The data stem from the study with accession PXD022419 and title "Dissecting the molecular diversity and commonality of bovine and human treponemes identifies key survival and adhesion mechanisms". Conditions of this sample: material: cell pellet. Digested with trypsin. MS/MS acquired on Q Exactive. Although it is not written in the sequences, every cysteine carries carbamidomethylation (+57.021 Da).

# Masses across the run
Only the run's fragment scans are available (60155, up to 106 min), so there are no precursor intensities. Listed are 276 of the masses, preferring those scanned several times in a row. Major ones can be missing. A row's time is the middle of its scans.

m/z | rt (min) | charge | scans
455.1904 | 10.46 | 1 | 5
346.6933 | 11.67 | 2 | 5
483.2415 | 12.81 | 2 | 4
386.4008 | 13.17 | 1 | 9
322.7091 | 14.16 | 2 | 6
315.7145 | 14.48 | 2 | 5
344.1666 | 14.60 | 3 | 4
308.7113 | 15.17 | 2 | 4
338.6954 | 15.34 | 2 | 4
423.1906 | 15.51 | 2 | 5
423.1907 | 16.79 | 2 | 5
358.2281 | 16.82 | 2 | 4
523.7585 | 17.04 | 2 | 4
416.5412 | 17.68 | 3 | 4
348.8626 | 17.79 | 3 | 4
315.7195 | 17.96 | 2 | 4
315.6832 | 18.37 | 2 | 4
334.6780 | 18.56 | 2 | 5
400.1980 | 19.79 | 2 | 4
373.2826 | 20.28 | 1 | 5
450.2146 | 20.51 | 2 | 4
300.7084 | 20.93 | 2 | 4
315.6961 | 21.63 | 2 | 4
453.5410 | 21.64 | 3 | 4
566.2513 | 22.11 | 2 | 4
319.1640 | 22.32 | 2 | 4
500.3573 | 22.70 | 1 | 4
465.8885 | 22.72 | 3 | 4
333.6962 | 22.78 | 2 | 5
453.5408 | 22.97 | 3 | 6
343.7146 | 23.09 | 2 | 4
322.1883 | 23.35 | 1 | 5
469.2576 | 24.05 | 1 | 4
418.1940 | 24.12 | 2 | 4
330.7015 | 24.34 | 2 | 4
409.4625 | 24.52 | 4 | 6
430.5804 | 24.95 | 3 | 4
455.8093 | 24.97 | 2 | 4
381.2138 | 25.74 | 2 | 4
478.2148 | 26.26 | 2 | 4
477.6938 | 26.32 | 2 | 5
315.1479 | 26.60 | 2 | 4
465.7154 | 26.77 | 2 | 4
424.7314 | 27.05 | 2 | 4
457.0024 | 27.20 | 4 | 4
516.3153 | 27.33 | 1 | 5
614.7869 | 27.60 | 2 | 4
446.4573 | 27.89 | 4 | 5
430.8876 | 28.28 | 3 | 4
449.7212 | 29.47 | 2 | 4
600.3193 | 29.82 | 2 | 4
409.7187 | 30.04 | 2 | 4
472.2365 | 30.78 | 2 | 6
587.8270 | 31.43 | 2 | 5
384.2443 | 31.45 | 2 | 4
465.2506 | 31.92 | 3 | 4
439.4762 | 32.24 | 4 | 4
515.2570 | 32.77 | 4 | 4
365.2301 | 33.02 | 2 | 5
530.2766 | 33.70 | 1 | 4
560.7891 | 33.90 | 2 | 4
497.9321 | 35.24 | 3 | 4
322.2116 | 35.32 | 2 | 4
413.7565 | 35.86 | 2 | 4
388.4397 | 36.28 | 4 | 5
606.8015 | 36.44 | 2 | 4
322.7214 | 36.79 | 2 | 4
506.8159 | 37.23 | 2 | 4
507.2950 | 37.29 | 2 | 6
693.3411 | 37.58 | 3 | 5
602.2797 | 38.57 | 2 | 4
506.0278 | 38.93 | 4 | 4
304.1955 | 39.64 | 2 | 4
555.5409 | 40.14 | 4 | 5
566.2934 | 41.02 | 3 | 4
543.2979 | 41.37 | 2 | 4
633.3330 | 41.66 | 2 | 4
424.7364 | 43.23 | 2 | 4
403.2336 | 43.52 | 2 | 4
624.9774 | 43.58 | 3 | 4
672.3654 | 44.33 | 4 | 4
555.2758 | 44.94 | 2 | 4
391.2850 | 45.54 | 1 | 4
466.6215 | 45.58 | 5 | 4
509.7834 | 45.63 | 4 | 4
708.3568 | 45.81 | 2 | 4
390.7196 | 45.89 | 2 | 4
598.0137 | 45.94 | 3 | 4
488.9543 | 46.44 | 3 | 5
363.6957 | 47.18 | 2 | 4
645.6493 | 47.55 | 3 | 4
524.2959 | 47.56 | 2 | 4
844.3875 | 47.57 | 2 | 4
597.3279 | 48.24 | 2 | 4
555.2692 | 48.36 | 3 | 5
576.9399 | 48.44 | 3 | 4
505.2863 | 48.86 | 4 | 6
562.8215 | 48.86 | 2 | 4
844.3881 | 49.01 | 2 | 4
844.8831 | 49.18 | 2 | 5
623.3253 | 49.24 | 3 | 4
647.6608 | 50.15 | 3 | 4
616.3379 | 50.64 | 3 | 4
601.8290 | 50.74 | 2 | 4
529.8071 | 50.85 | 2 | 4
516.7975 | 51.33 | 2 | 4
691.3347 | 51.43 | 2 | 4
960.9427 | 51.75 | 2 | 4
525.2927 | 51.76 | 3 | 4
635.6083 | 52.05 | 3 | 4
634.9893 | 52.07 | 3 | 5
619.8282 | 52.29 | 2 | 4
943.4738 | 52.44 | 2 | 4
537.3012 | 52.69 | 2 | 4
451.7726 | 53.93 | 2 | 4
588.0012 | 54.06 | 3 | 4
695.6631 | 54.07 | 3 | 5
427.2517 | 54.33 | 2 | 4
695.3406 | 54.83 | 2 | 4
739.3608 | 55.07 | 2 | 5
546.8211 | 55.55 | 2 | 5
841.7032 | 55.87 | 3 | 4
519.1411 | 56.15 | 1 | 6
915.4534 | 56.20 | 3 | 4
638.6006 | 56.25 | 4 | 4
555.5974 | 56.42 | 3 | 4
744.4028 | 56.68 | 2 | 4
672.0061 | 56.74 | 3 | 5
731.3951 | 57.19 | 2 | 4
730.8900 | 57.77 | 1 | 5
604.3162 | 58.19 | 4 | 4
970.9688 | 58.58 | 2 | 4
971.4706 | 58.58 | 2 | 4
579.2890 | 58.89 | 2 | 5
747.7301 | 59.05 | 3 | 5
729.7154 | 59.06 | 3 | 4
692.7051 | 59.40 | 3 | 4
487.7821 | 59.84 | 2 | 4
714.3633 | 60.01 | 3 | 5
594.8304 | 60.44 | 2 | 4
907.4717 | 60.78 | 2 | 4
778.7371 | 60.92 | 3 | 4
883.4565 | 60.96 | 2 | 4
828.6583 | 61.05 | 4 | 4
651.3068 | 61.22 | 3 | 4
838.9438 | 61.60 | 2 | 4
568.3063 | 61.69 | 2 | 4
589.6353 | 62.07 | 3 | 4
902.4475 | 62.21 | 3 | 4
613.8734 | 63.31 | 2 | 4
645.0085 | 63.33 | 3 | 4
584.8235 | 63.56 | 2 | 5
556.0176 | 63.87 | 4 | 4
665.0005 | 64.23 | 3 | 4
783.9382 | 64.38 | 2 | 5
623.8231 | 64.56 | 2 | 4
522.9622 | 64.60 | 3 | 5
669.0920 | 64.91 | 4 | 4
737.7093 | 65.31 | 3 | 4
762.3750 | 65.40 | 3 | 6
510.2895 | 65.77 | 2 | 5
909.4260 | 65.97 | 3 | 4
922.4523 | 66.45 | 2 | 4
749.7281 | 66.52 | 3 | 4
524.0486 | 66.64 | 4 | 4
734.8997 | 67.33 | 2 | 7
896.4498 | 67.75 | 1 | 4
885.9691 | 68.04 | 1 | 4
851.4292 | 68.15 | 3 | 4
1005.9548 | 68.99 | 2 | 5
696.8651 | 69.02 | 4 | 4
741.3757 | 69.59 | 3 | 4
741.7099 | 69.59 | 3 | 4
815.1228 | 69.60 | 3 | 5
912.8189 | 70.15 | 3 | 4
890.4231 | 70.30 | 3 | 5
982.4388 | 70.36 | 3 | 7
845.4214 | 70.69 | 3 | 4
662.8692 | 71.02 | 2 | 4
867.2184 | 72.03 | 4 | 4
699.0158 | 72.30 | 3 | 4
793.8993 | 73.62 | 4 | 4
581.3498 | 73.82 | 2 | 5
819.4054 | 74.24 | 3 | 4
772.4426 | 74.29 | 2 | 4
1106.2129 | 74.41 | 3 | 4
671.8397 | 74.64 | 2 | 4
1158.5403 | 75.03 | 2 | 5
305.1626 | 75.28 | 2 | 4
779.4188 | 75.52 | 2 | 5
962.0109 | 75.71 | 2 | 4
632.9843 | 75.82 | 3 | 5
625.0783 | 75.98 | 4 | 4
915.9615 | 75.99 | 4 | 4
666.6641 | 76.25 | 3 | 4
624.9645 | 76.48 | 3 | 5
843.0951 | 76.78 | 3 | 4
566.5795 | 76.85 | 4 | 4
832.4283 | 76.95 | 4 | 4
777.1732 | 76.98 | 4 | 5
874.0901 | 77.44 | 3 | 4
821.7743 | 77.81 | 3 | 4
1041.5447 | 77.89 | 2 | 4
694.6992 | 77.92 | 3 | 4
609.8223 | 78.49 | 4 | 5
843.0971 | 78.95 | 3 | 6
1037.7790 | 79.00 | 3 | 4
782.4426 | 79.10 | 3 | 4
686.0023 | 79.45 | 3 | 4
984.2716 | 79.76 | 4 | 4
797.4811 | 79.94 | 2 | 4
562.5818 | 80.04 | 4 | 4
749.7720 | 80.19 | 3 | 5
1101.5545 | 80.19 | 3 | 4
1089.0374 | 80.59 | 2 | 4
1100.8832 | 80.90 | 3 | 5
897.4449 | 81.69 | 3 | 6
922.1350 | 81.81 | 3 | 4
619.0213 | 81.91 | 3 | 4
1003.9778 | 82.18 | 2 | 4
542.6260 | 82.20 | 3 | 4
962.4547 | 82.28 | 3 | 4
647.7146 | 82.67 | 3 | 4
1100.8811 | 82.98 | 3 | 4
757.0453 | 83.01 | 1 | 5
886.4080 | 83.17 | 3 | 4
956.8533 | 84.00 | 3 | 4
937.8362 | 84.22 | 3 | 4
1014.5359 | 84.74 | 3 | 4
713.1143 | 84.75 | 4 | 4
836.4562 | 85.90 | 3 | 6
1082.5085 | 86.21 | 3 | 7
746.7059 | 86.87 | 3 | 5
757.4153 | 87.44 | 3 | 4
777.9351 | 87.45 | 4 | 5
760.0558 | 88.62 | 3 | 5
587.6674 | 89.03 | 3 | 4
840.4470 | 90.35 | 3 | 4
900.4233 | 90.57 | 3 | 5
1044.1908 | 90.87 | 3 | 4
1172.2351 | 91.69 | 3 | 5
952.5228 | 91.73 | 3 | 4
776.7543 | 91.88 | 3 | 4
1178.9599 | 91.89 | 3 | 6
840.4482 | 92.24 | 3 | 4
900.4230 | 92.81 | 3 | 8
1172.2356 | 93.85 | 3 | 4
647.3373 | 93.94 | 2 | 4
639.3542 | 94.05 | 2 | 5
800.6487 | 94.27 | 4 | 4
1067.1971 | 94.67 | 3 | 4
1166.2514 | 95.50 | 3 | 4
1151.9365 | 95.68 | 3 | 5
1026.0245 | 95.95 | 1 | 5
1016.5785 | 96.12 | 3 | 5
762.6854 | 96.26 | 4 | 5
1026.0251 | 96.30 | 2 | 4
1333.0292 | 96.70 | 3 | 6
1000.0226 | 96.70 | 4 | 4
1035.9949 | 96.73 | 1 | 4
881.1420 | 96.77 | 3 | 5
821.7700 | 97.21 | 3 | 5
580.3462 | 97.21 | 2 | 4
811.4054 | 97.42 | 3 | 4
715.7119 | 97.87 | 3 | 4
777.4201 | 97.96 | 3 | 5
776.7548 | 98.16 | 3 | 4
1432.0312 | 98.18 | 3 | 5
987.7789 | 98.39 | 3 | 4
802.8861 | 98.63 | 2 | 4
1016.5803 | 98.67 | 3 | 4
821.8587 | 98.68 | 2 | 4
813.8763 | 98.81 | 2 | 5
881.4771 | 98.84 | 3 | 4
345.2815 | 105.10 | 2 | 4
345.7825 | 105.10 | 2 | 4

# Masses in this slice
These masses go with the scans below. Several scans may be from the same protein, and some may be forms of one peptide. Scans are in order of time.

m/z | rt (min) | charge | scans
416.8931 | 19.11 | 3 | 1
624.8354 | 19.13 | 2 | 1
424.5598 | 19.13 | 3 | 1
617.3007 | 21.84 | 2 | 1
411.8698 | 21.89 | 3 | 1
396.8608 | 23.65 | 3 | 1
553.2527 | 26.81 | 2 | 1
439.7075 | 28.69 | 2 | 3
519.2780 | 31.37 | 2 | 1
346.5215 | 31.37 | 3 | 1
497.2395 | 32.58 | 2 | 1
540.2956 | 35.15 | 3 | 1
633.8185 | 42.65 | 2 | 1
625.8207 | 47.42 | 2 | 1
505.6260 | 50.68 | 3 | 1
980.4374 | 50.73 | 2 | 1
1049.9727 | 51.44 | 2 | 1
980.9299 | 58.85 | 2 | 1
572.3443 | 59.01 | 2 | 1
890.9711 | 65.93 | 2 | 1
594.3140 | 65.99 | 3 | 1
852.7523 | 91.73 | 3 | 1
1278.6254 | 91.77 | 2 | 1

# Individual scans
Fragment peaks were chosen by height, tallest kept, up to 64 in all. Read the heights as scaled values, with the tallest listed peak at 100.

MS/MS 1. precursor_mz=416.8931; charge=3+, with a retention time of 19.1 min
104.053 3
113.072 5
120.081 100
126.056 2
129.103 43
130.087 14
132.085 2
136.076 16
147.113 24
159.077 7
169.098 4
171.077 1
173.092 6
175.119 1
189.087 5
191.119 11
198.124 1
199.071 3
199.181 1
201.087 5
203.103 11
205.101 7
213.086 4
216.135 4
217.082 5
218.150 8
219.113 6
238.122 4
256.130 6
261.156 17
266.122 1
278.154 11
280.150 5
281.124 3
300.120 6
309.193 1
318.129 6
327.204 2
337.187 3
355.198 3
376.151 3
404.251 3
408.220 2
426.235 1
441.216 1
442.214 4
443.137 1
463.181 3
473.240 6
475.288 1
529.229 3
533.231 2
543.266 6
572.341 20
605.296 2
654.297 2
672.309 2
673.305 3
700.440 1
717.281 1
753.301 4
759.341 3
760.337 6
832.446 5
Proposed peptide: FAENSKPASVAK, confident, 99%
Source protein: Methyl-accepting chemotaxis protein signaling domain protein (TPHV1_310010, A0A0B7H0D0, Treponema phagedenis)
Identified fragments: 120.081 -> Imm-F, 129.103 -> y1-H2O, 147.113 -> y1, 572.341 -> y6, 130.087 -> y1-NH3, 191.119 -> a2, 218.150 -> y2, 159.077 -> internal AS, 543.266 -> b11-NH3(2+), 173.092 -> internal AE-CO, 219.113 -> b2, 256.130 -> internal PAS, 201.087 -> internal AE, 216.135 -> internal SK, 169.098 -> internal PA, 355.198 -> internal PASV, 404.251 -> y4, 700.440 -> y7, 198.124 -> internal SK-H2O, 426.235 -> internal PASVA, 475.288 -> y5

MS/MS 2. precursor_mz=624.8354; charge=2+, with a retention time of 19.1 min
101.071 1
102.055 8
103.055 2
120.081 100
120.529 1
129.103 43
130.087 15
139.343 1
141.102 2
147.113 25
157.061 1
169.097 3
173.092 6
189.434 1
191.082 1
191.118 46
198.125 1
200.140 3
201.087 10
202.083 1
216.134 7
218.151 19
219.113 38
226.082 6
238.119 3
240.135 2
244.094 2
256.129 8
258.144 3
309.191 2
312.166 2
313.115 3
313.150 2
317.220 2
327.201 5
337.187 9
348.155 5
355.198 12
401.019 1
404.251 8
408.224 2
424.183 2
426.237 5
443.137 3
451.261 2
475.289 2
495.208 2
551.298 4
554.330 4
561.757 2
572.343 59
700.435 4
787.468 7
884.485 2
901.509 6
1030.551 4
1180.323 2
Same neutral mass as scan 1, at another charge and at about the same time. Shared peaks include scan 1's b2, y1, y2, y4, y5, y6 and y7.
Proposed peptide: FAENSKPASVAK, confident, 99%
Source protein: Methyl-accepting chemotaxis protein signaling domain protein (TPHV1_310010, A0A0B7H0D0, Treponema phagedenis)
Identified fragments: 120.081 -> Imm-F, 572.343 -> y6, 191.118 -> a2, 129.103 -> y1-H2O, 219.113 -> b2, 147.113 -> y1, 218.151 -> y2, 130.087 -> y1-NH3, 355.198 -> internal PASV, 201.087 -> internal AE, 102.055 -> Imm-E, 256.129 -> internal PAS, 404.251 -> y4, 787.468 -> y8, 216.134 -> internal SK, 226.082 -> internal EN-H2O, 173.092 -> internal AE-CO, 901.509 -> y9, 348.155 -> b3, 426.237 -> internal PASVA, 554.330 -> y6-H2O, 551.298 -> y11(2+), 1030.551 -> y10, 700.435 -> y7, 258.144 -> internal ASV, 169.097 -> internal PA, 200.140 -> y2-H2O, 238.119 -> internal PAS-H2O, 884.485 -> y9-NH3, 141.102 -> internal PA-CO, 317.220 -> y3, 475.289 -> y5, 451.261 -> y9(2+), 244.094 -> internal EN, 240.135 -> internal ASV-H2O, 198.125 -> internal SK-H2O, 202.083 -> internal NS

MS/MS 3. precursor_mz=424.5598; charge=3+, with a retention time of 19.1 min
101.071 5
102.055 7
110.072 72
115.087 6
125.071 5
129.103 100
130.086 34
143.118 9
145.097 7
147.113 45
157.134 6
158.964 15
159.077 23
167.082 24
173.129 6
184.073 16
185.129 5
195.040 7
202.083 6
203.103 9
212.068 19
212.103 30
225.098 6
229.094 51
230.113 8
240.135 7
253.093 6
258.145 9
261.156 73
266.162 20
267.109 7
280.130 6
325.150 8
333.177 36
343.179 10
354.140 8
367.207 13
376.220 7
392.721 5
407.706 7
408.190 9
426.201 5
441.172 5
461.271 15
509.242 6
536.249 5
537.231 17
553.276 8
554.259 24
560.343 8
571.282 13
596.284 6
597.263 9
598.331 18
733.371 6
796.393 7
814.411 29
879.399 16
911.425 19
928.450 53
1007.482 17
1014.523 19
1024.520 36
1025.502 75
Proposed peptide: SAVTESHAITQK, confident, 99%
Source protein: Methyl-accepting chemotaxis protein signaling domain protein (TPHV1_310010, A0A0B7H0D0, Treponema phagedenis)
Identified fragments: 129.103 -> y1-H2O, 110.072 -> Imm-H, 147.113 -> y1, 130.086 -> y1-NH3, 159.077 -> b2, 1014.523 -> y9, 258.145 -> b3, 560.343 -> y5, 102.055 -> Imm-E, 376.220 -> y3, 240.135 -> b3-H2O, 101.071 -> Imm-Q, 392.721 -> y7(2+)
Probable co-eluting peptide: NNITAGVPNSEHKGEK, 4+, precursor 424.47. Ions: 229.094 -> b2, 333.177 -> y3, 461.271 -> y4, 571.282 -> b6, 598.331 -> y5, 814.411 -> y7, 928.450 -> y8, 1025.502 -> y9

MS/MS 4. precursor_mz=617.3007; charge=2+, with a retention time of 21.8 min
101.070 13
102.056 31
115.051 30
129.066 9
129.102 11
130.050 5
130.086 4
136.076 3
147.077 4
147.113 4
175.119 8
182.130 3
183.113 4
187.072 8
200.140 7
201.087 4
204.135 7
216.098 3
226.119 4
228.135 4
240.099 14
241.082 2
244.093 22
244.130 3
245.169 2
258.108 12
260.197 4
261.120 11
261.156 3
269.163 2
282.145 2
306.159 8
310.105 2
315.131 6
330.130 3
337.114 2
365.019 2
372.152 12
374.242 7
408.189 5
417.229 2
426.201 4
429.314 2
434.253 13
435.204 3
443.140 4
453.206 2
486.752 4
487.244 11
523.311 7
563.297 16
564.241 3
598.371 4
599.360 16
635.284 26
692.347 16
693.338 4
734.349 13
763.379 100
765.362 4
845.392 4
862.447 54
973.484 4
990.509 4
Proposed peptide: GGEQVAEEMRK, confident, 99%
Source protein: Methyl-accepting chemotaxis protein signaling domain protein (TPHV1_310010, A0A0B7H0D0, Treponema phagedenis)
Identified fragments: 763.379 -> y6, 862.447 -> y7, 102.056 -> Imm-E, 115.051 -> b2, 244.093 -> b3, 692.347 -> y5, 563.297 -> y4, 240.099 -> internal EQ-H2O, 434.253 -> y3, 101.070 -> Imm-Q, 372.152 -> b4, 258.108 -> internal EQ, 487.244 -> y8-NH3(2+), 129.102 -> y1-H2O, 187.072 -> internal GE, 200.140 -> internal QV-CO, 315.131 -> internal GEQ, 130.086 -> y1-NH3, 486.752 -> y8-H2O(2+), 147.113 -> y1, 228.135 -> internal QV, 201.087 -> internal AE, 973.484 -> y8-NH3, 990.509 -> y8, 330.130 -> internal AEE, 216.098 -> a3, 417.229 -> y3-NH3, 453.206 -> b5-H2O

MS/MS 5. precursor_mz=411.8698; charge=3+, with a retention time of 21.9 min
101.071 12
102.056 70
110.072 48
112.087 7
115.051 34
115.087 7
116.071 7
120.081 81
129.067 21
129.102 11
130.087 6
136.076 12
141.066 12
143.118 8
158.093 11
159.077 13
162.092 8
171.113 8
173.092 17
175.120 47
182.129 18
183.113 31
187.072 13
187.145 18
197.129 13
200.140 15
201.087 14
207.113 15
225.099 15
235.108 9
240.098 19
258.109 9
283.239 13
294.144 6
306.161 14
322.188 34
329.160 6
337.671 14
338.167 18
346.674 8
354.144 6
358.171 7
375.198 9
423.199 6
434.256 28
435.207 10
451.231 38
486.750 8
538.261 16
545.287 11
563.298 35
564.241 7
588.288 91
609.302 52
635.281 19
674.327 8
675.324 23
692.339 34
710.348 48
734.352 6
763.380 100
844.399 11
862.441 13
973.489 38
The same neutral mass as scan 4, at another charge and at about the same time. Recurring here: scan 4's b2, y3, y4, y5, y6 and y7.
Proposed peptide: GGEQVAEEMRK, confident, 99%
Source protein: Methyl-accepting chemotaxis protein signaling domain protein (TPHV1_310010, A0A0B7H0D0, Treponema phagedenis)
Identified fragments: 763.380 -> y6, 102.056 -> Imm-E, 973.489 -> y8-NH3, 563.298 -> y4, 692.339 -> y5, 115.051 -> b2, 434.256 -> y3, 675.324 -> y5-NH3, 338.167 -> y5-NH3(2+), 337.671 -> y5-H2O(2+), 862.441 -> y7, 101.071 -> Imm-Q, 545.287 -> y4-H2O, 129.102 -> y1-H2O, 346.674 -> y5(2+), 674.327 -> y5-H2O, 486.750 -> y8-H2O(2+), 112.087 -> Imm-R-NH3, 354.144 -> b4-H2O, 130.087 -> y1-NH3

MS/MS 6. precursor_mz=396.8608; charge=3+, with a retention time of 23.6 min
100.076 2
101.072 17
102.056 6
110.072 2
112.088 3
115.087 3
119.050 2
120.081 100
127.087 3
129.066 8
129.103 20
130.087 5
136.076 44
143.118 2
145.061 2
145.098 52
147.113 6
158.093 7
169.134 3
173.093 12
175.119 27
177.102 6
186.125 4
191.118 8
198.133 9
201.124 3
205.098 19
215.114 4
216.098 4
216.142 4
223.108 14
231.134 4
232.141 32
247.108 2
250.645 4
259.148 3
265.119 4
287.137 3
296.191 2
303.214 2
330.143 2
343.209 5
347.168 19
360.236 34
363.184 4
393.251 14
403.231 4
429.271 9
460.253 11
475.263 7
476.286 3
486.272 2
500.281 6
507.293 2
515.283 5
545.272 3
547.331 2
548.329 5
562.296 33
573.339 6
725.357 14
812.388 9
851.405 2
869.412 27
Proposed peptide: TAFGSYSDGKR, confident, 99%
Source protein: Methyl-accepting chemotaxis protein signaling domain protein (TPHV1_310010, A0A0B7H0D0, Treponema phagedenis)
Identified fragments: 120.081 -> Imm-F, 145.098 -> a2, 136.076 -> Imm-Y, 360.236 -> y3, 562.296 -> y5, 869.412 -> y8, 175.119 -> y1, 205.098 -> internal FG, 725.357 -> y6, 173.093 -> b2, 812.388 -> y7, 158.093 -> y1-NH3, 475.263 -> y4, 177.102 -> internal FG-CO, 343.209 -> y3-NH3, 363.184 -> y6(2+), 186.125 -> internal GK, 112.088 -> Imm-R-NH3, 545.272 -> y5-NH3, 145.061 -> internal GS, 851.405 -> y8-H2O, 303.214 -> y2

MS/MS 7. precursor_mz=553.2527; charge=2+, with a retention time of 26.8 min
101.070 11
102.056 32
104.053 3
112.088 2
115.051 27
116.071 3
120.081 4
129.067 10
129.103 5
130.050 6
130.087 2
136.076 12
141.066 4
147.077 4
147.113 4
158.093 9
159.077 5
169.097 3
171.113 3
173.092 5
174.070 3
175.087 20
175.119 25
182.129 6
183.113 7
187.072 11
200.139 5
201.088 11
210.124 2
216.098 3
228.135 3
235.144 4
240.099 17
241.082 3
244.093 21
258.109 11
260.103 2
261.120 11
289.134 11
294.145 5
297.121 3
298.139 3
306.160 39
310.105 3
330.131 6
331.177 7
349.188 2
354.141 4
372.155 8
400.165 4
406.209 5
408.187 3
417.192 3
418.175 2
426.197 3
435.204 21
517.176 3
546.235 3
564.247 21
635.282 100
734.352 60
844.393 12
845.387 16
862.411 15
Compared with scan 4, this peptide measures about 128.10 Da lighter. Recurring here: scan 4's b2, b3 and b4. Moved by the same mass: that scan's y3 to 306.160 (y2 here), y4 to 435.204 (y3 here), y5 to 564.247 (y4 here), y6 to 635.282 (y5 here), y7 to 734.352 (y6 here).
Proposed peptide: GGEQVAEEMR, confident, 99%
Source protein: Methyl-accepting chemotaxis protein signaling domain protein (TPHV1_310010, A0A0B7H0D0, Treponema phagedenis)
Identified fragments: 635.282 -> y5, 734.352 -> y6, 306.160 -> y2, 102.056 -> Imm-E, 115.051 -> b2, 175.119 -> y1, 435.204 -> y3, 244.093 -> b3, 564.247 -> y4, 240.099 -> internal EQ-H2O, 845.387 -> y7-NH3, 862.411 -> y7, 844.393 -> y7-H2O, 289.134 -> y2-NH3, 187.072 -> internal GE, 201.088 -> internal AE, 258.109 -> internal EQ, 101.070 -> Imm-Q, 158.093 -> y1-NH3, 372.155 -> b4, 330.131 -> internal AEE, 159.077 -> internal GE-CO, 200.139 -> internal QV-CO, 173.092 -> internal AE-CO, 354.141 -> b4-H2O, 171.113 -> internal VA, 546.235 -> y4-H2O, 104.053 -> Imm-M, 417.192 -> y3-H2O, 228.135 -> internal QV, 216.098 -> a3, 112.088 -> Imm-R-NH3, 418.175 -> y3-NH3

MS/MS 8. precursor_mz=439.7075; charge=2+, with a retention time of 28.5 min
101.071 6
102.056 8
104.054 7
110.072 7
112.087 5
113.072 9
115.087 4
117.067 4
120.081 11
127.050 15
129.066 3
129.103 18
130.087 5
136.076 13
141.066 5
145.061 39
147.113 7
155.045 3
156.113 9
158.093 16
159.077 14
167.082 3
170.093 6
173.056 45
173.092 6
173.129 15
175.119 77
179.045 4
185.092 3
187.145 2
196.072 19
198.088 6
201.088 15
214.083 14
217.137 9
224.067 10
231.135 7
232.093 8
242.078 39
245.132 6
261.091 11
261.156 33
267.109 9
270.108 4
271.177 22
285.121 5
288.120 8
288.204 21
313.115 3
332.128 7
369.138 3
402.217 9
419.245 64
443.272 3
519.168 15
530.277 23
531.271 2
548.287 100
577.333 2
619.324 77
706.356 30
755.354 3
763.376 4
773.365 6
Proposed peptide: DGSAEMLR, confident, 99%
Source protein: Methyl-accepting chemotaxis protein signaling domain protein (TPHV1_310010, A0A0B7H0D0, Treponema phagedenis)
Identified fragments: 548.287 -> y4, 619.324 -> y5, 175.119 -> y1, 419.245 -> y3, 173.056 -> b2, 242.078 -> b3-H2O, 145.061 -> a2, 706.356 -> y6, 530.277 -> y4-H2O, 271.177 -> y2-NH3, 288.204 -> y2, 158.093 -> y1-NH3, 201.088 -> internal AE, 159.077 -> internal SA, 261.091 -> internal EM, 402.217 -> y3-NH3, 217.137 -> internal ML-CO, 232.093 -> a3, 102.056 -> Imm-E, 288.120 -> internal SAE, 104.054 -> Imm-M, 332.128 -> internal AEM, 173.092 -> internal AE-CO, 245.132 -> internal ML, 112.087 -> Imm-R-NH3, 141.066 -> internal SA-H2O, 270.108 -> internal SAE-H2O, 763.376 -> y7, 313.115 -> b4-H2O, 155.045 -> b2-H2O

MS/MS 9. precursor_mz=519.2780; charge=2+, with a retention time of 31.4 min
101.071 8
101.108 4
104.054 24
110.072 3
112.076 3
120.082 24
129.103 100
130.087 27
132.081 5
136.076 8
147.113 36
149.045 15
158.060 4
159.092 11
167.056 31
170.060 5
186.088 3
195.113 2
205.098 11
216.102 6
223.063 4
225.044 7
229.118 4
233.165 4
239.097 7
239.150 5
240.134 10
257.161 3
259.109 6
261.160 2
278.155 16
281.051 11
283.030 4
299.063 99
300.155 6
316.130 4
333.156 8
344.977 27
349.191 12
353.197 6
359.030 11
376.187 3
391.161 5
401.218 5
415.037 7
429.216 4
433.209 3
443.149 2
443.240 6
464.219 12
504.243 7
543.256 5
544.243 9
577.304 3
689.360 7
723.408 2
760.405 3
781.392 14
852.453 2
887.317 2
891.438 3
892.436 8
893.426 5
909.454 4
Proposed peptide: KQGFIDAMK, confident, 99%
Source protein: Methyl-accepting chemotaxis protein signaling domain protein (TPHV1_310010, A0A0B7H0D0, Treponema phagedenis)
Identified fragments: 129.103 -> y1-H2O, 147.113 -> y1, 130.087 -> y1-NH3, 120.082 -> Imm-F, 104.054 -> Imm-M, 278.155 -> y2, 781.392 -> y7, 349.191 -> y3, 464.219 -> y4, 240.134 -> b2-NH3, 892.436 -> y8-NH3, 333.156 -> internal QGF, 101.071 -> Imm-Q, 689.360 -> b6, 300.155 -> internal IDA, 443.240 -> b4-H2O, 239.150 -> b2-H2O, 101.108 -> a1, 909.454 -> y8, 433.209 -> internal GFID, 376.187 -> internal FID, 577.304 -> y5, 891.438 -> b8, 760.405 -> b7, 257.161 -> b2

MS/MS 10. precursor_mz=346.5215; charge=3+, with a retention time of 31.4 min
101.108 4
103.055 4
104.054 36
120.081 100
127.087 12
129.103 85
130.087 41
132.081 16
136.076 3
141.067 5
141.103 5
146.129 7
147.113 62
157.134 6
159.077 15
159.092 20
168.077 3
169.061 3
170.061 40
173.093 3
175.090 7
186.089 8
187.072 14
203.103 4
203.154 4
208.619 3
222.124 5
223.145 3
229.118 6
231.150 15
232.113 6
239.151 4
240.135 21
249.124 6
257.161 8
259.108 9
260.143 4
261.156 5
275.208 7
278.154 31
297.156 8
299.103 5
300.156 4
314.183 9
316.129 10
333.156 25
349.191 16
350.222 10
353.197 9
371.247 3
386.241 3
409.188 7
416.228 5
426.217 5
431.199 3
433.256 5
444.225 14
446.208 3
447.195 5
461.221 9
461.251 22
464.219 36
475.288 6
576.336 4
Same neutral mass as scan 9, in a different charge state and at about the same time. The peaks in common include that scan's b2, y1, y2, y3 and y4.
Proposed peptide: KQGFIDAMK, confident, 99%
Source protein: Methyl-accepting chemotaxis protein signaling domain protein (TPHV1_310010, A0A0B7H0D0, Treponema phagedenis)
Identified fragments: 120.081 -> Imm-F, 129.103 -> y1-H2O, 147.113 -> y1, 130.087 -> y1-NH3, 104.054 -> Imm-M, 464.219 -> y4, 278.154 -> y2, 333.156 -> internal QGF, 461.251 -> b4, 240.135 -> b2-NH3, 349.191 -> y3, 159.077 -> internal DA-CO, 444.225 -> b4-NH3, 187.072 -> internal DA, 314.183 -> b3, 186.089 -> internal QG, 257.161 -> b2, 297.156 -> b3-NH3, 229.118 -> internal ID, 447.195 -> y4-NH3, 222.124 -> b4-H2O(2+), 433.256 -> a4, 101.108 -> a1, 239.151 -> b2-H2O, 260.143 -> y2-H2O, 300.156 -> internal IDA, 446.208 -> y4-H2O, 431.199 -> internal IDAM

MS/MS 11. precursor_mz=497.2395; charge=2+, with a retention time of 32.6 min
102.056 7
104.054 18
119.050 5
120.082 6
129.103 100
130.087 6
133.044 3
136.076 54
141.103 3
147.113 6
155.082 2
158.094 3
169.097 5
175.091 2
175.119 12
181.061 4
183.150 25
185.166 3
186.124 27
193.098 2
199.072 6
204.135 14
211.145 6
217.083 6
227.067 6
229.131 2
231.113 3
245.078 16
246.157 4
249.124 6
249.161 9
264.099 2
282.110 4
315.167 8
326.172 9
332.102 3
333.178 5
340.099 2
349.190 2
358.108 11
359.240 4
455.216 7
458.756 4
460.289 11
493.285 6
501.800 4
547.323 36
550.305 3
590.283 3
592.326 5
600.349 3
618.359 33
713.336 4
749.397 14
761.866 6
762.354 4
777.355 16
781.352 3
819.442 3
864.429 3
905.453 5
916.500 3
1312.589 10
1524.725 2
Proposed peptide: EDMASTLAR, confident, 99%
Source protein: Methyl-accepting chemotaxis protein signaling domain protein (TPHV1_310010, A0A0B7H0D0, Treponema phagedenis)
Identified fragments: 547.323 -> y5, 618.359 -> y6, 104.054 -> Imm-M, 245.078 -> b2, 749.397 -> y7, 175.119 -> y1, 358.108 -> b3-H2O, 460.289 -> y4, 102.056 -> a1, 227.067 -> b2-H2O, 217.083 -> a2, 246.157 -> y2, 359.240 -> y3, 864.429 -> y8, 600.349 -> y6-H2O, 158.094 -> y1-NH3, 229.131 -> y2-NH3

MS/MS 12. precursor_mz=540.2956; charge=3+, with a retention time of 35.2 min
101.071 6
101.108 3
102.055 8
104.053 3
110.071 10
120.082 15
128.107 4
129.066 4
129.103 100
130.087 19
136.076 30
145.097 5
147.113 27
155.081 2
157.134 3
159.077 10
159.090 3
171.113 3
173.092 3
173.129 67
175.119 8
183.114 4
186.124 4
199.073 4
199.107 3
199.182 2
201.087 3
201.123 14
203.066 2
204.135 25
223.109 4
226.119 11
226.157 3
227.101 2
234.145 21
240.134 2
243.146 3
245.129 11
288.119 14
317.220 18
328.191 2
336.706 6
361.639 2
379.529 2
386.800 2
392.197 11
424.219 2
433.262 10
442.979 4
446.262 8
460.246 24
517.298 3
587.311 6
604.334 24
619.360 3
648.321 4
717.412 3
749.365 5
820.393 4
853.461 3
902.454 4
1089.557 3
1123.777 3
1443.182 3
Proposed peptide: KNKESIDSLSAELGK, confident, 99%
Source protein: Methyl-accepting chemotaxis protein signaling domain protein (TPHV1_310010, A0A0B7H0D0, Treponema phagedenis)
Identified fragments: 129.103 -> y1-H2O, 147.113 -> y1, 204.135 -> y2, 604.334 -> y6, 460.246 -> y9(2+), 130.087 -> y1-NH3, 317.220 -> y3, 288.119 -> internal SAE, 226.119 -> b2-NH3, 446.262 -> y4, 102.055 -> Imm-E, 587.311 -> b5, 902.454 -> b8, 186.124 -> b3(2+), 243.146 -> b2, 101.108 -> a1, 717.412 -> y7, 517.298 -> y5

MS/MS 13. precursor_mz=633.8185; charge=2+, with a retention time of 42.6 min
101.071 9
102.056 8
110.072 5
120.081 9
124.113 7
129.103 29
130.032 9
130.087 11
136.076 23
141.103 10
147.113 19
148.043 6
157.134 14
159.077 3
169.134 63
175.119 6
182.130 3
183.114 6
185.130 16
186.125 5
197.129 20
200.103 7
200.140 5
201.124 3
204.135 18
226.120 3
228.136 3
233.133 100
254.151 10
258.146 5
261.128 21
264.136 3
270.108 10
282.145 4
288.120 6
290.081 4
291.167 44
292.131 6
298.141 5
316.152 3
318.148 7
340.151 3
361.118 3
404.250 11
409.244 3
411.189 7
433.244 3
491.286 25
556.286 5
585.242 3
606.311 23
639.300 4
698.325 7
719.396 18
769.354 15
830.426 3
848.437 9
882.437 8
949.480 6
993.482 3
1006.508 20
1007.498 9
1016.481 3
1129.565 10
Proposed peptide: M[Oxidation]LGTEIDSLSGK, confident, 99%
Source protein: Methyl-accepting chemotaxis protein signaling domain protein (TPHV1_310010, A0A0B7H0D0, Treponema phagedenis)
Identified fragments: 233.133 -> a2, 291.167 -> y3, 129.103 -> y1-H2O, 491.286 -> y5, 606.311 -> y6, 261.128 -> b2, 197.129 -> b2-CH4SO, 1006.508 -> y10, 147.113 -> y1, 719.396 -> y7, 204.135 -> y2, 130.087 -> y1-NH3, 404.250 -> y4, 270.108 -> internal GTE-H2O, 254.151 -> b3-CH4SO, 848.437 -> y8, 102.056 -> Imm-E, 318.148 -> b3, 183.114 -> internal SL-H2O, 949.480 -> y9, 288.120 -> internal GTE, 298.141 -> internal IDS-H2O, 258.146 -> internal LSG, 186.125 -> y2-H2O, 316.152 -> internal IDS, 830.426 -> y8-H2O, 159.077 -> internal GT, 201.124 -> internal SL

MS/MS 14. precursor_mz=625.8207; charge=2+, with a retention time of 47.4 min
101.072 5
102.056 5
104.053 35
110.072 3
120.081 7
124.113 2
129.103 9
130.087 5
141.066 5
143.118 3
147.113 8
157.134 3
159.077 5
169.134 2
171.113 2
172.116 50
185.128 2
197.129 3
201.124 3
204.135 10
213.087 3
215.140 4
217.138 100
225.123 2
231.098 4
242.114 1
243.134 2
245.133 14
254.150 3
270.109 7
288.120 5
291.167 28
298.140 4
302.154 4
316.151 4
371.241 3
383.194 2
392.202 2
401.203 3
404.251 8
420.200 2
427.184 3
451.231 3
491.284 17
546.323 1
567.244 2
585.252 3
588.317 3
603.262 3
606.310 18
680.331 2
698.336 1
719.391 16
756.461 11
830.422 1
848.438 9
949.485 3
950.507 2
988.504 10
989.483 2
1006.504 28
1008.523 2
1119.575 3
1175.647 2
Compared with scan 13, the neutral mass is about 16.00 Da lighter. The peaks in common include scan 13's y3, y4, y5, y6, y7, y8, y9 and y10. Shifted by that mass: scan 13's b2 to 245.133, b3 to 302.154.
Proposed peptide: MLGTEIDSLSGK, confident, 99%
Source protein: Methyl-accepting chemotaxis protein signaling domain protein (TPHV1_310010, A0A0B7H0D0, Treponema phagedenis)
Identified fragments: 217.138 -> a2, 104.053 -> Imm-M, 291.167 -> y3, 1006.504 -> y10, 606.310 -> y6, 491.284 -> y5, 719.391 -> y7, 245.133 -> b2, 988.504 -> y10-H2O, 204.135 -> y2, 848.438 -> y8, 129.103 -> y1-H2O, 404.251 -> y4, 147.113 -> y1, 270.109 -> internal GTE-H2O, 130.087 -> y1-NH3, 159.077 -> internal GT, 102.056 -> Imm-E, 141.066 -> internal GT-H2O, 288.120 -> internal GTE, 298.140 -> internal IDS-H2O, 302.154 -> b3, 231.098 -> internal TE, 316.151 -> internal IDS, 215.140 -> internal EI-CO, 949.485 -> y9, 143.118 -> internal LG-CO, 213.087 -> internal TE-H2O, 401.203 -> internal LGTE, 201.124 -> internal SL, 171.113 -> internal LG, 225.123 -> internal EI-H2O, 243.134 -> internal EI, 989.483 -> y10-NH3, 830.422 -> y8-H2O

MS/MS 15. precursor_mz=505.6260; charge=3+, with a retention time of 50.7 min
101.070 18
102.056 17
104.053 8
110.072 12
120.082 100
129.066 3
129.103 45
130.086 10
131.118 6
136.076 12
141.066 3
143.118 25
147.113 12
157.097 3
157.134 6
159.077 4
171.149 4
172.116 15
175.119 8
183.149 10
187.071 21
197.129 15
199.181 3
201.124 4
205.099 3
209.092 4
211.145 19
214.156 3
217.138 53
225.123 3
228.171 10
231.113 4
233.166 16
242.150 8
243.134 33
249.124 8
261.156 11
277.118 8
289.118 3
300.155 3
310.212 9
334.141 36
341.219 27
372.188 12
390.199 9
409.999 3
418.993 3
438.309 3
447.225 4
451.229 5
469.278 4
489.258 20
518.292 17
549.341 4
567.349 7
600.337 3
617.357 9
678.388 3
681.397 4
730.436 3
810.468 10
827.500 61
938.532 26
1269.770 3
Proposed peptide: LGEFLQPLVKENK, confident, 98%
Source protein: Methyl-accepting chemotaxis protein signaling domain protein (TPHV1_310010, A0A0B7H0D0, Treponema phagedenis)
Identified fragments: 120.082 -> Imm-F, 827.500 -> y7, 129.103 -> y1-H2O, 334.141 -> internal GEF, 938.532 -> y8-NH3, 143.118 -> a2, 101.070 -> Imm-Q, 102.056 -> Imm-E, 518.292 -> y4, 147.113 -> y1, 372.188 -> y3-H2O, 261.156 -> y2, 130.086 -> y1-NH3, 810.468 -> y7-NH3, 617.357 -> y5, 390.199 -> y3, 310.212 -> internal PLV, 567.349 -> internal PLVKE, 469.278 -> y8-H2O(2+), 447.225 -> b4, 681.397 -> internal PLVKEN, 438.309 -> internal PLVK, 300.155 -> b3, 600.337 -> y5-NH3

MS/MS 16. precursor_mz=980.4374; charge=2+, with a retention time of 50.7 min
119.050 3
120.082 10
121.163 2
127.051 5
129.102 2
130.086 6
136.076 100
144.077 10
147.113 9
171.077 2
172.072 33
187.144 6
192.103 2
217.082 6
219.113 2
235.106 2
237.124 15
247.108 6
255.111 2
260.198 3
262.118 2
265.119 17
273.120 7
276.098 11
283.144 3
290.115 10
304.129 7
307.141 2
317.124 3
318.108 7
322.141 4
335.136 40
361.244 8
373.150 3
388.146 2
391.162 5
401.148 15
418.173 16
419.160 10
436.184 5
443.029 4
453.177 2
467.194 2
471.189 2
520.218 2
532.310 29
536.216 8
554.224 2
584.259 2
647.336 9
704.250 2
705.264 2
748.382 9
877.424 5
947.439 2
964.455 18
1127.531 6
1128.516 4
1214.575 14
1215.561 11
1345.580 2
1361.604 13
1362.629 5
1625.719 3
Proposed peptide: NGYTYFSYSETDGNTIK, confident, 99%
Source protein: Methyl-accepting chemotaxis protein signaling domain protein (TPHV1_310010, A0A0B7H0D0, Treponema phagedenis)
Identified fragments: 136.076 -> Imm-Y, 335.136 -> b3, 172.072 -> b2, 532.310 -> y5, 964.455 -> y9, 265.119 -> internal YT, 418.173 -> b4-H2O, 237.124 -> internal YT-CO, 1361.604 -> y12, 144.077 -> a2, 120.082 -> Imm-F, 419.160 -> b4-NH3, 647.336 -> y6, 147.113 -> y1, 748.382 -> y7, 361.244 -> y3, 304.129 -> internal GYT-H2O, 273.120 -> internal GNT, 318.108 -> b3-NH3, 217.082 -> internal SE, 130.086 -> y1-NH3, 1127.531 -> y10, 247.108 -> internal YT-H2O, 436.184 -> b4, 877.424 -> y8, 322.141 -> internal GYT, 317.124 -> b3-H2O, 1625.719 -> y14, 260.198 -> y2, 307.141 -> a3, 129.102 -> y1-H2O, 235.106 -> internal FS, 947.439 -> y9-NH3, 255.111 -> internal GNT-H2O, 388.146 -> internal TDGN

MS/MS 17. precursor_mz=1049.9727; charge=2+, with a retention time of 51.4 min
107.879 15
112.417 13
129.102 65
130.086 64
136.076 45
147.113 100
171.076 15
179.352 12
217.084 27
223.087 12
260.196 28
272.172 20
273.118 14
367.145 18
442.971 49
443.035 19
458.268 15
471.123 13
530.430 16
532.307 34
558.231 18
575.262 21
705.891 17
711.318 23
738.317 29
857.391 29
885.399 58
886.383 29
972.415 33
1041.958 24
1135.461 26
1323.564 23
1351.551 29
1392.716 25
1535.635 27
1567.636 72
Proposed peptide: RN[Ammonia-loss]GYTYFSYSETDGNTIK, unlikely, 35% or other, likely, 65%
Source protein: Methyl-accepting chemotaxis protein signaling domain protein (TPHV1_310010, A0A0B7H0D0, Treponema phagedenis), if the peptide is right
Identified fragments: 147.113 -> y1, 1567.636 -> b13, 129.102 -> y1-H2O, 130.086 -> y1-NH3, 885.399 -> b7, 136.076 -> Imm-Y, 532.307 -> y5, 972.415 -> b8, 857.391 -> a7, 738.317 -> b6, 1351.551 -> b11, 886.383 -> y15-NH3(2+), 260.196 -> y2, 1323.564 -> a11, 575.262 -> b5, 558.231 -> b5-NH3, 458.268 -> y4-NH3, 273.118 -> internal GNT

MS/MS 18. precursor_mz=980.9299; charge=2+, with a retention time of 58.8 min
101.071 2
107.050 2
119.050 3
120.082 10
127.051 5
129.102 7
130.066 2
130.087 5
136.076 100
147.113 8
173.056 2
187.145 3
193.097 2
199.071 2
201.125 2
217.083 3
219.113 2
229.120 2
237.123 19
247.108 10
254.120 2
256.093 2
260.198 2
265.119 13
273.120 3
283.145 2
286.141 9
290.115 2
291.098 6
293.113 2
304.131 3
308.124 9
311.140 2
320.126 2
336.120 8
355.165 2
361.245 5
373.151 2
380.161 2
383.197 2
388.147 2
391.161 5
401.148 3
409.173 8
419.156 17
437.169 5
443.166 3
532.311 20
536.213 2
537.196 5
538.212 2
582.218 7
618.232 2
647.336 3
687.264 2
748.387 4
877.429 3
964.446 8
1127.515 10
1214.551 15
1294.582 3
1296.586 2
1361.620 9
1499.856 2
Compared with scan 16, this peptide measures about 0.98 Da heavier. Shared peaks include that scan's y2, y3, y5, y6, y7, y8, y10 and y12. Moved by the same mass: that scan's b2 to 173.056, b3 to 336.120, b4 to 437.169.
Proposed peptide: N[Deamidated]GYTYFSYSETDGNTIK, confident, 98%
Source protein: Methyl-accepting chemotaxis protein signaling domain protein (TPHV1_310010, A0A0B7H0D0, Treponema phagedenis)
Identified fragments: 136.076 -> Imm-Y, 532.311 -> y5, 237.123 -> internal YT-CO, 419.156 -> b4-H2O, 1214.551 -> y11, 265.119 -> internal YT, 1127.515 -> y10, 120.082 -> Imm-F, 247.108 -> internal YT-H2O, 1361.620 -> y12, 308.124 -> a3, 147.113 -> y1, 336.120 -> b3, 409.173 -> a4, 582.218 -> b5-H2O, 129.102 -> y1-H2O, 361.245 -> y3, 130.087 -> y1-NH3, 437.169 -> b4, 748.387 -> y7, 647.336 -> y6, 877.429 -> y8, 273.120 -> internal GNT, 217.083 -> internal SE, 260.198 -> y2, 311.140 -> internal YF, 283.145 -> internal YF-CO, 388.147 -> internal TDGN, 199.071 -> internal SE-H2O, 173.056 -> b2

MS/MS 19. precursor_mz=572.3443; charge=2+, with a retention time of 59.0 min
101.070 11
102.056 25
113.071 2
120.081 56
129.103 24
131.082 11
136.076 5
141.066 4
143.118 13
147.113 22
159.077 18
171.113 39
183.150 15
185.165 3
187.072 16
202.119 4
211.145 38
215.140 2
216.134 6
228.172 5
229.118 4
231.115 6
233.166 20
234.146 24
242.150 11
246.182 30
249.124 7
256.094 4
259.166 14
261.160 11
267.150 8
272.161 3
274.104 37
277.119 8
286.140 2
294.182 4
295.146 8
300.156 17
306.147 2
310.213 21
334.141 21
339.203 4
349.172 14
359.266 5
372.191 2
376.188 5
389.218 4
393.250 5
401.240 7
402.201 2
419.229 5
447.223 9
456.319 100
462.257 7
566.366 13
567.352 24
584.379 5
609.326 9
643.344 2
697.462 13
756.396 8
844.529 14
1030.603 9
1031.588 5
Compared with scan 15, the neutral mass is about 371.18 Da lighter. Recurring here: scan 15's b3, b4 and y1. Shifted by that mass: that scan's y5 to 246.182 (y2 here), y7 to 456.319 (y4 here).
Proposed peptide: LGEFLQPLVK, confident, 99%
Source protein: Methyl-accepting chemotaxis protein signaling domain protein (TPHV1_310010, A0A0B7H0D0, Treponema phagedenis)
Identified fragments: 456.319 -> y4, 120.081 -> Imm-F, 171.113 -> b2, 211.145 -> internal PL, 246.182 -> y2, 102.056 -> Imm-E, 567.352 -> y5-NH3, 129.103 -> y1-H2O, 147.113 -> y1, 310.213 -> internal PLV, 334.141 -> internal GEF, 233.166 -> internal FL-CO, 300.156 -> b3, 187.072 -> internal GE, 183.150 -> internal PL-CO, 844.529 -> y7, 697.462 -> y6, 143.118 -> a2, 242.150 -> internal LQ, 261.160 -> internal FL, 101.070 -> Imm-Q, 1030.603 -> y9, 447.223 -> b4, 277.119 -> internal EF, 249.124 -> internal EF-CO, 228.172 -> y2-H2O, 359.266 -> y3, 584.379 -> y5, 419.229 -> a4, 389.218 -> internal FLQ, 339.203 -> internal LQP, 272.161 -> a3
Probable co-eluting peptide: TGDLFFIDSK, 2+, precursor 571.79. Ions: 159.077 -> b2, 234.146 -> y2, 274.104 -> b3, 349.172 -> y3, 462.257 -> y4, 609.326 -> y5, 756.396 -> y6

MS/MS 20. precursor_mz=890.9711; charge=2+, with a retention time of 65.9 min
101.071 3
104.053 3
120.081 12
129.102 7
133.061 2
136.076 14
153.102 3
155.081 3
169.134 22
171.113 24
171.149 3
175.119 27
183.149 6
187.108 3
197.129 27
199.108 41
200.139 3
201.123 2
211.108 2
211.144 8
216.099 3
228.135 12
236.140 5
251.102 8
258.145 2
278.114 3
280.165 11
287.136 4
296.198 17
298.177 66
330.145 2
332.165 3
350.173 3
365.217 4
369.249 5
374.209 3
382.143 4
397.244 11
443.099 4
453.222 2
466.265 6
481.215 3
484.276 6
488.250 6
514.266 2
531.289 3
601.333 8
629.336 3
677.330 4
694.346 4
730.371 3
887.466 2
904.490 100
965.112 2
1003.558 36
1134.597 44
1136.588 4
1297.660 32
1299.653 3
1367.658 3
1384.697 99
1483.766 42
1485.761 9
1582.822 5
Proposed peptide: TPVVSYMVPIYNIER, confident, 99%
Source protein: Methyl-accepting chemotaxis protein signaling domain protein (TPHV1_310010, A0A0B7H0D0, Treponema phagedenis)
Identified fragments: 904.490 -> y7, 1384.697 -> y11, 298.177 -> b3, 1134.597 -> y9, 1483.766 -> y12, 199.108 -> b2, 1003.558 -> y8, 1297.660 -> y10, 175.119 -> y1, 197.129 -> internal PV, 171.113 -> a2, 169.134 -> internal PV-CO, 296.198 -> internal PVV, 136.076 -> Imm-Y, 228.135 -> internal NI, 280.165 -> b3-H2O, 397.244 -> b4, 601.333 -> internal PIYNI, 211.144 -> internal PI, 251.102 -> internal SY, 488.250 -> internal PIYN, 183.149 -> internal PI-CO, 466.265 -> b5-H2O, 484.276 -> b5, 369.249 -> a4, 1582.822 -> y13, 382.143 -> internal SYM, 677.330 -> y5-NH3, 694.346 -> y5, 287.136 -> y2-NH3, 1367.658 -> y11-NH3, 531.289 -> y4, 187.108 -> internal VS, 104.053 -> Imm-M, 350.173 -> internal VSY, 200.139 -> internal NI-CO, 374.209 -> internal PIY, 481.215 -> internal VSYM, 278.114 -> internal YN, 629.336 -> b6-H2O, 514.266 -> y4-NH3, 887.466 -> y7-NH3

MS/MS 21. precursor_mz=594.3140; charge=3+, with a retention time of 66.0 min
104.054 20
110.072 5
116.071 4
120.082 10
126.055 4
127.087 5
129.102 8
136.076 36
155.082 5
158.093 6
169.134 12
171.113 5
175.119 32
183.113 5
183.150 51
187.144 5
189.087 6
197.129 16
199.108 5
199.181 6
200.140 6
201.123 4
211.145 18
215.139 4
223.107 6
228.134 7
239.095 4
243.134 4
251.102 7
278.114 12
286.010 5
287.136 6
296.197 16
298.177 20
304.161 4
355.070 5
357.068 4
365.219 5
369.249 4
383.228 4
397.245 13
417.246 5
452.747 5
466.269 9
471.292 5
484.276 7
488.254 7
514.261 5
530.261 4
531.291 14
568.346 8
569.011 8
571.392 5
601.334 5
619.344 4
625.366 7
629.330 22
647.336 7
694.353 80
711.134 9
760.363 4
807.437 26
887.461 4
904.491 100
The same neutral mass as scan 20, at another charge and at about the same time. Recurring here: scan 20's b2, b3, b4, b5, y1, y4, y5 and y7.
Proposed peptide: TPVVSYMVPIYNIER, probable, 90%
Source protein: Methyl-accepting chemotaxis protein signaling domain protein (TPHV1_310010, A0A0B7H0D0, Treponema phagedenis)
Identified fragments: 904.491 -> y7, 694.353 -> y5, 183.150 -> internal PI-CO, 136.076 -> Imm-Y, 175.119 -> y1, 807.437 -> y6, 629.330 -> b6-H2O, 104.054 -> Imm-M, 298.177 -> b3, 211.145 -> internal PI, 197.129 -> internal PV, 296.197 -> internal PVV, 531.291 -> y4, 397.245 -> b4, 169.134 -> internal PV-CO, 278.114 -> internal YN, 466.269 -> b5-H2O, 228.134 -> internal NI, 484.276 -> b5, 251.102 -> internal SY, 647.336 -> b6, 488.254 -> internal PIYN, 287.136 -> y2-NH3, 200.140 -> internal NI-CO, 223.107 -> internal SY-CO, 158.093 -> y1-NH3, 601.334 -> internal PIYNI, 452.747 -> y7(2+), 514.261 -> y4-NH3, 199.108 -> b2, 171.113 -> a2, 417.246 -> y3, 243.134 -> internal IE, 383.228 -> internal PVVS, 619.344 -> a6, 304.161 -> y2, 215.139 -> internal IE-CO, 369.249 -> a4, 887.461 -> y7-NH3

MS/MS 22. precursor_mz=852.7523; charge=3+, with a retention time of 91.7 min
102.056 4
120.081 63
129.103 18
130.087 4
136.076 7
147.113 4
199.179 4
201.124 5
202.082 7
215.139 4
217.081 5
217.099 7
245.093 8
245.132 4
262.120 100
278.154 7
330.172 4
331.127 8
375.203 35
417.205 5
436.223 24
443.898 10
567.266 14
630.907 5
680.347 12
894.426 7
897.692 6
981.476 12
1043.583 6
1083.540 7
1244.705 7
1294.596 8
Proposed peptide: FNIISELSNEVNNTSDVLMSAMK, probable, 90%
Source protein: Methyl-accepting chemotaxis protein signaling domain protein (TPHV1_310010, A0A0B7H0D0, Treponema phagedenis)
Identified fragments: 262.120 -> b2, 120.081 -> Imm-F, 375.203 -> b3, 436.223 -> y4, 129.103 -> y1-H2O, 567.266 -> y5, 981.476 -> y9, 680.347 -> y6, 245.093 -> b2-NH3, 331.127 -> internal SNE, 278.154 -> y2, 202.082 -> internal SN, 217.081 -> internal SE, 201.124 -> internal IS, 147.113 -> y1, 102.056 -> Imm-E, 130.087 -> y1-NH3, 245.132 -> internal LM

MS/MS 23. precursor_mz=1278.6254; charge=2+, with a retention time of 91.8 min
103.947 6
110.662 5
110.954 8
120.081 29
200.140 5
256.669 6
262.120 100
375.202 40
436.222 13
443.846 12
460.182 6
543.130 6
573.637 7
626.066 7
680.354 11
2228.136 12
The same neutral mass as scan 22, at another charge and at about the same time. Recurring here: that scan's b2, b3, y4 and y6.
Proposed peptide: FNIISELSNEVNNTSDVLMSAMK, possible, 60% or other, possible, 40%
Source protein: Methyl-accepting chemotaxis protein signaling domain protein (TPHV1_310010, A0A0B7H0D0, Treponema phagedenis), if the peptide is right
Identified fragments: 262.120 -> b2, 375.202 -> b3, 120.081 -> Imm-F, 436.222 -> y4, 680.354 -> y6

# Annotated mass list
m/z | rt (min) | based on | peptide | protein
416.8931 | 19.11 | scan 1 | FAENSKPASVAK | Methyl-accepting chemotaxis protein signaling domain protein (A0A0B7H0D0)
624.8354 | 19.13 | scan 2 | FAENSKPASVAK | Methyl-accepting chemotaxis protein signaling domain protein (A0A0B7H0D0)
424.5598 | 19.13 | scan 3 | SAVTESHAITQK | Methyl-accepting chemotaxis protein signaling domain protein (A0A0B7H0D0)
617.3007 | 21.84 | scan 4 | GGEQVAEEMRK | Methyl-accepting chemotaxis protein signaling domain protein (A0A0B7H0D0)
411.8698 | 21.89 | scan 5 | GGEQVAEEMRK | Methyl-accepting chemotaxis protein signaling domain protein (A0A0B7H0D0)
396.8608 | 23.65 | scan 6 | TAFGSYSDGKR | Methyl-accepting chemotaxis protein signaling domain protein (A0A0B7H0D0)
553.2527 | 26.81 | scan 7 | GGEQVAEEMR | Methyl-accepting chemotaxis protein signaling domain protein (A0A0B7H0D0)
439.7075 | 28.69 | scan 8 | DGSAEMLR | Methyl-accepting chemotaxis protein signaling domain protein (A0A0B7H0D0)
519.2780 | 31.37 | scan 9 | KQGFIDAMK | Methyl-accepting chemotaxis protein signaling domain protein (A0A0B7H0D0)
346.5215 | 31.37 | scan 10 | KQGFIDAMK | Methyl-accepting chemotaxis protein signaling domain protein (A0A0B7H0D0)
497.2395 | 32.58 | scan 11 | EDMASTLAR | Methyl-accepting chemotaxis protein signaling domain protein (A0A0B7H0D0)
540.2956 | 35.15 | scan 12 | KNKESIDSLSAELGK | Methyl-accepting chemotaxis protein signaling domain protein (A0A0B7H0D0)
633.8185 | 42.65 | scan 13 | M[Oxidation]LGTEIDSLSGK | Methyl-accepting chemotaxis protein signaling domain protein (A0A0B7H0D0)
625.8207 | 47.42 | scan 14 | MLGTEIDSLSGK | Methyl-accepting chemotaxis protein signaling domain protein (A0A0B7H0D0)
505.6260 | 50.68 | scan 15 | LGEFLQPLVKENK | Methyl-accepting chemotaxis protein signaling domain protein (A0A0B7H0D0)
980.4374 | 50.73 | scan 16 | NGYTYFSYSETDGNTIK | Methyl-accepting chemotaxis protein signaling domain protein (A0A0B7H0D0)
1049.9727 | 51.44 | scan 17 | RN[Ammonia-loss]GYTYFSYSETDGNTIK (only a guess) | Methyl-accepting chemotaxis protein signaling domain protein (A0A0B7H0D0), if the peptide is right
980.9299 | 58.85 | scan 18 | N[Deamidated]GYTYFSYSETDGNTIK | Methyl-accepting chemotaxis protein signaling domain protein (A0A0B7H0D0)
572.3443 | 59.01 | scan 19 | LGEFLQPLVK | Methyl-accepting chemotaxis protein signaling domain protein (A0A0B7H0D0)
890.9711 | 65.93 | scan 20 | TPVVSYMVPIYNIER | Methyl-accepting chemotaxis protein signaling domain protein (A0A0B7H0D0)
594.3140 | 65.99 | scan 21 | TPVVSYMVPIYNIER | Methyl-accepting chemotaxis protein signaling domain protein (A0A0B7H0D0)
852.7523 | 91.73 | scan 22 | FNIISELSNEVNNTSDVLMSAMK | Methyl-accepting chemotaxis protein signaling domain protein (A0A0B7H0D0)
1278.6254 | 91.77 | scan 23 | FNIISELSNEVNNTSDVLMSAMK (uncertain) | Methyl-accepting chemotaxis protein signaling domain protein (A0A0B7H0D0), if the peptide is right

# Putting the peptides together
- Scans 1, 2, 3, 4, 5, 6, 7, 8, 9, 10, 11, 12, 13, 14, 15, 16, 18, 19, 20, 21 and 22: 15 peptides of Methyl-accepting chemotaxis protein signaling domain protein (TPHV1_310010, A0A0B7H0D0, Treponema phagedenis). These scans cover residues 46-54, 100-137, 153-167, 235-258, 484-495, 565-576, 584-606, 631-649 and 684-698 of its 701 residues. Scans 17 and 23 may belong here too.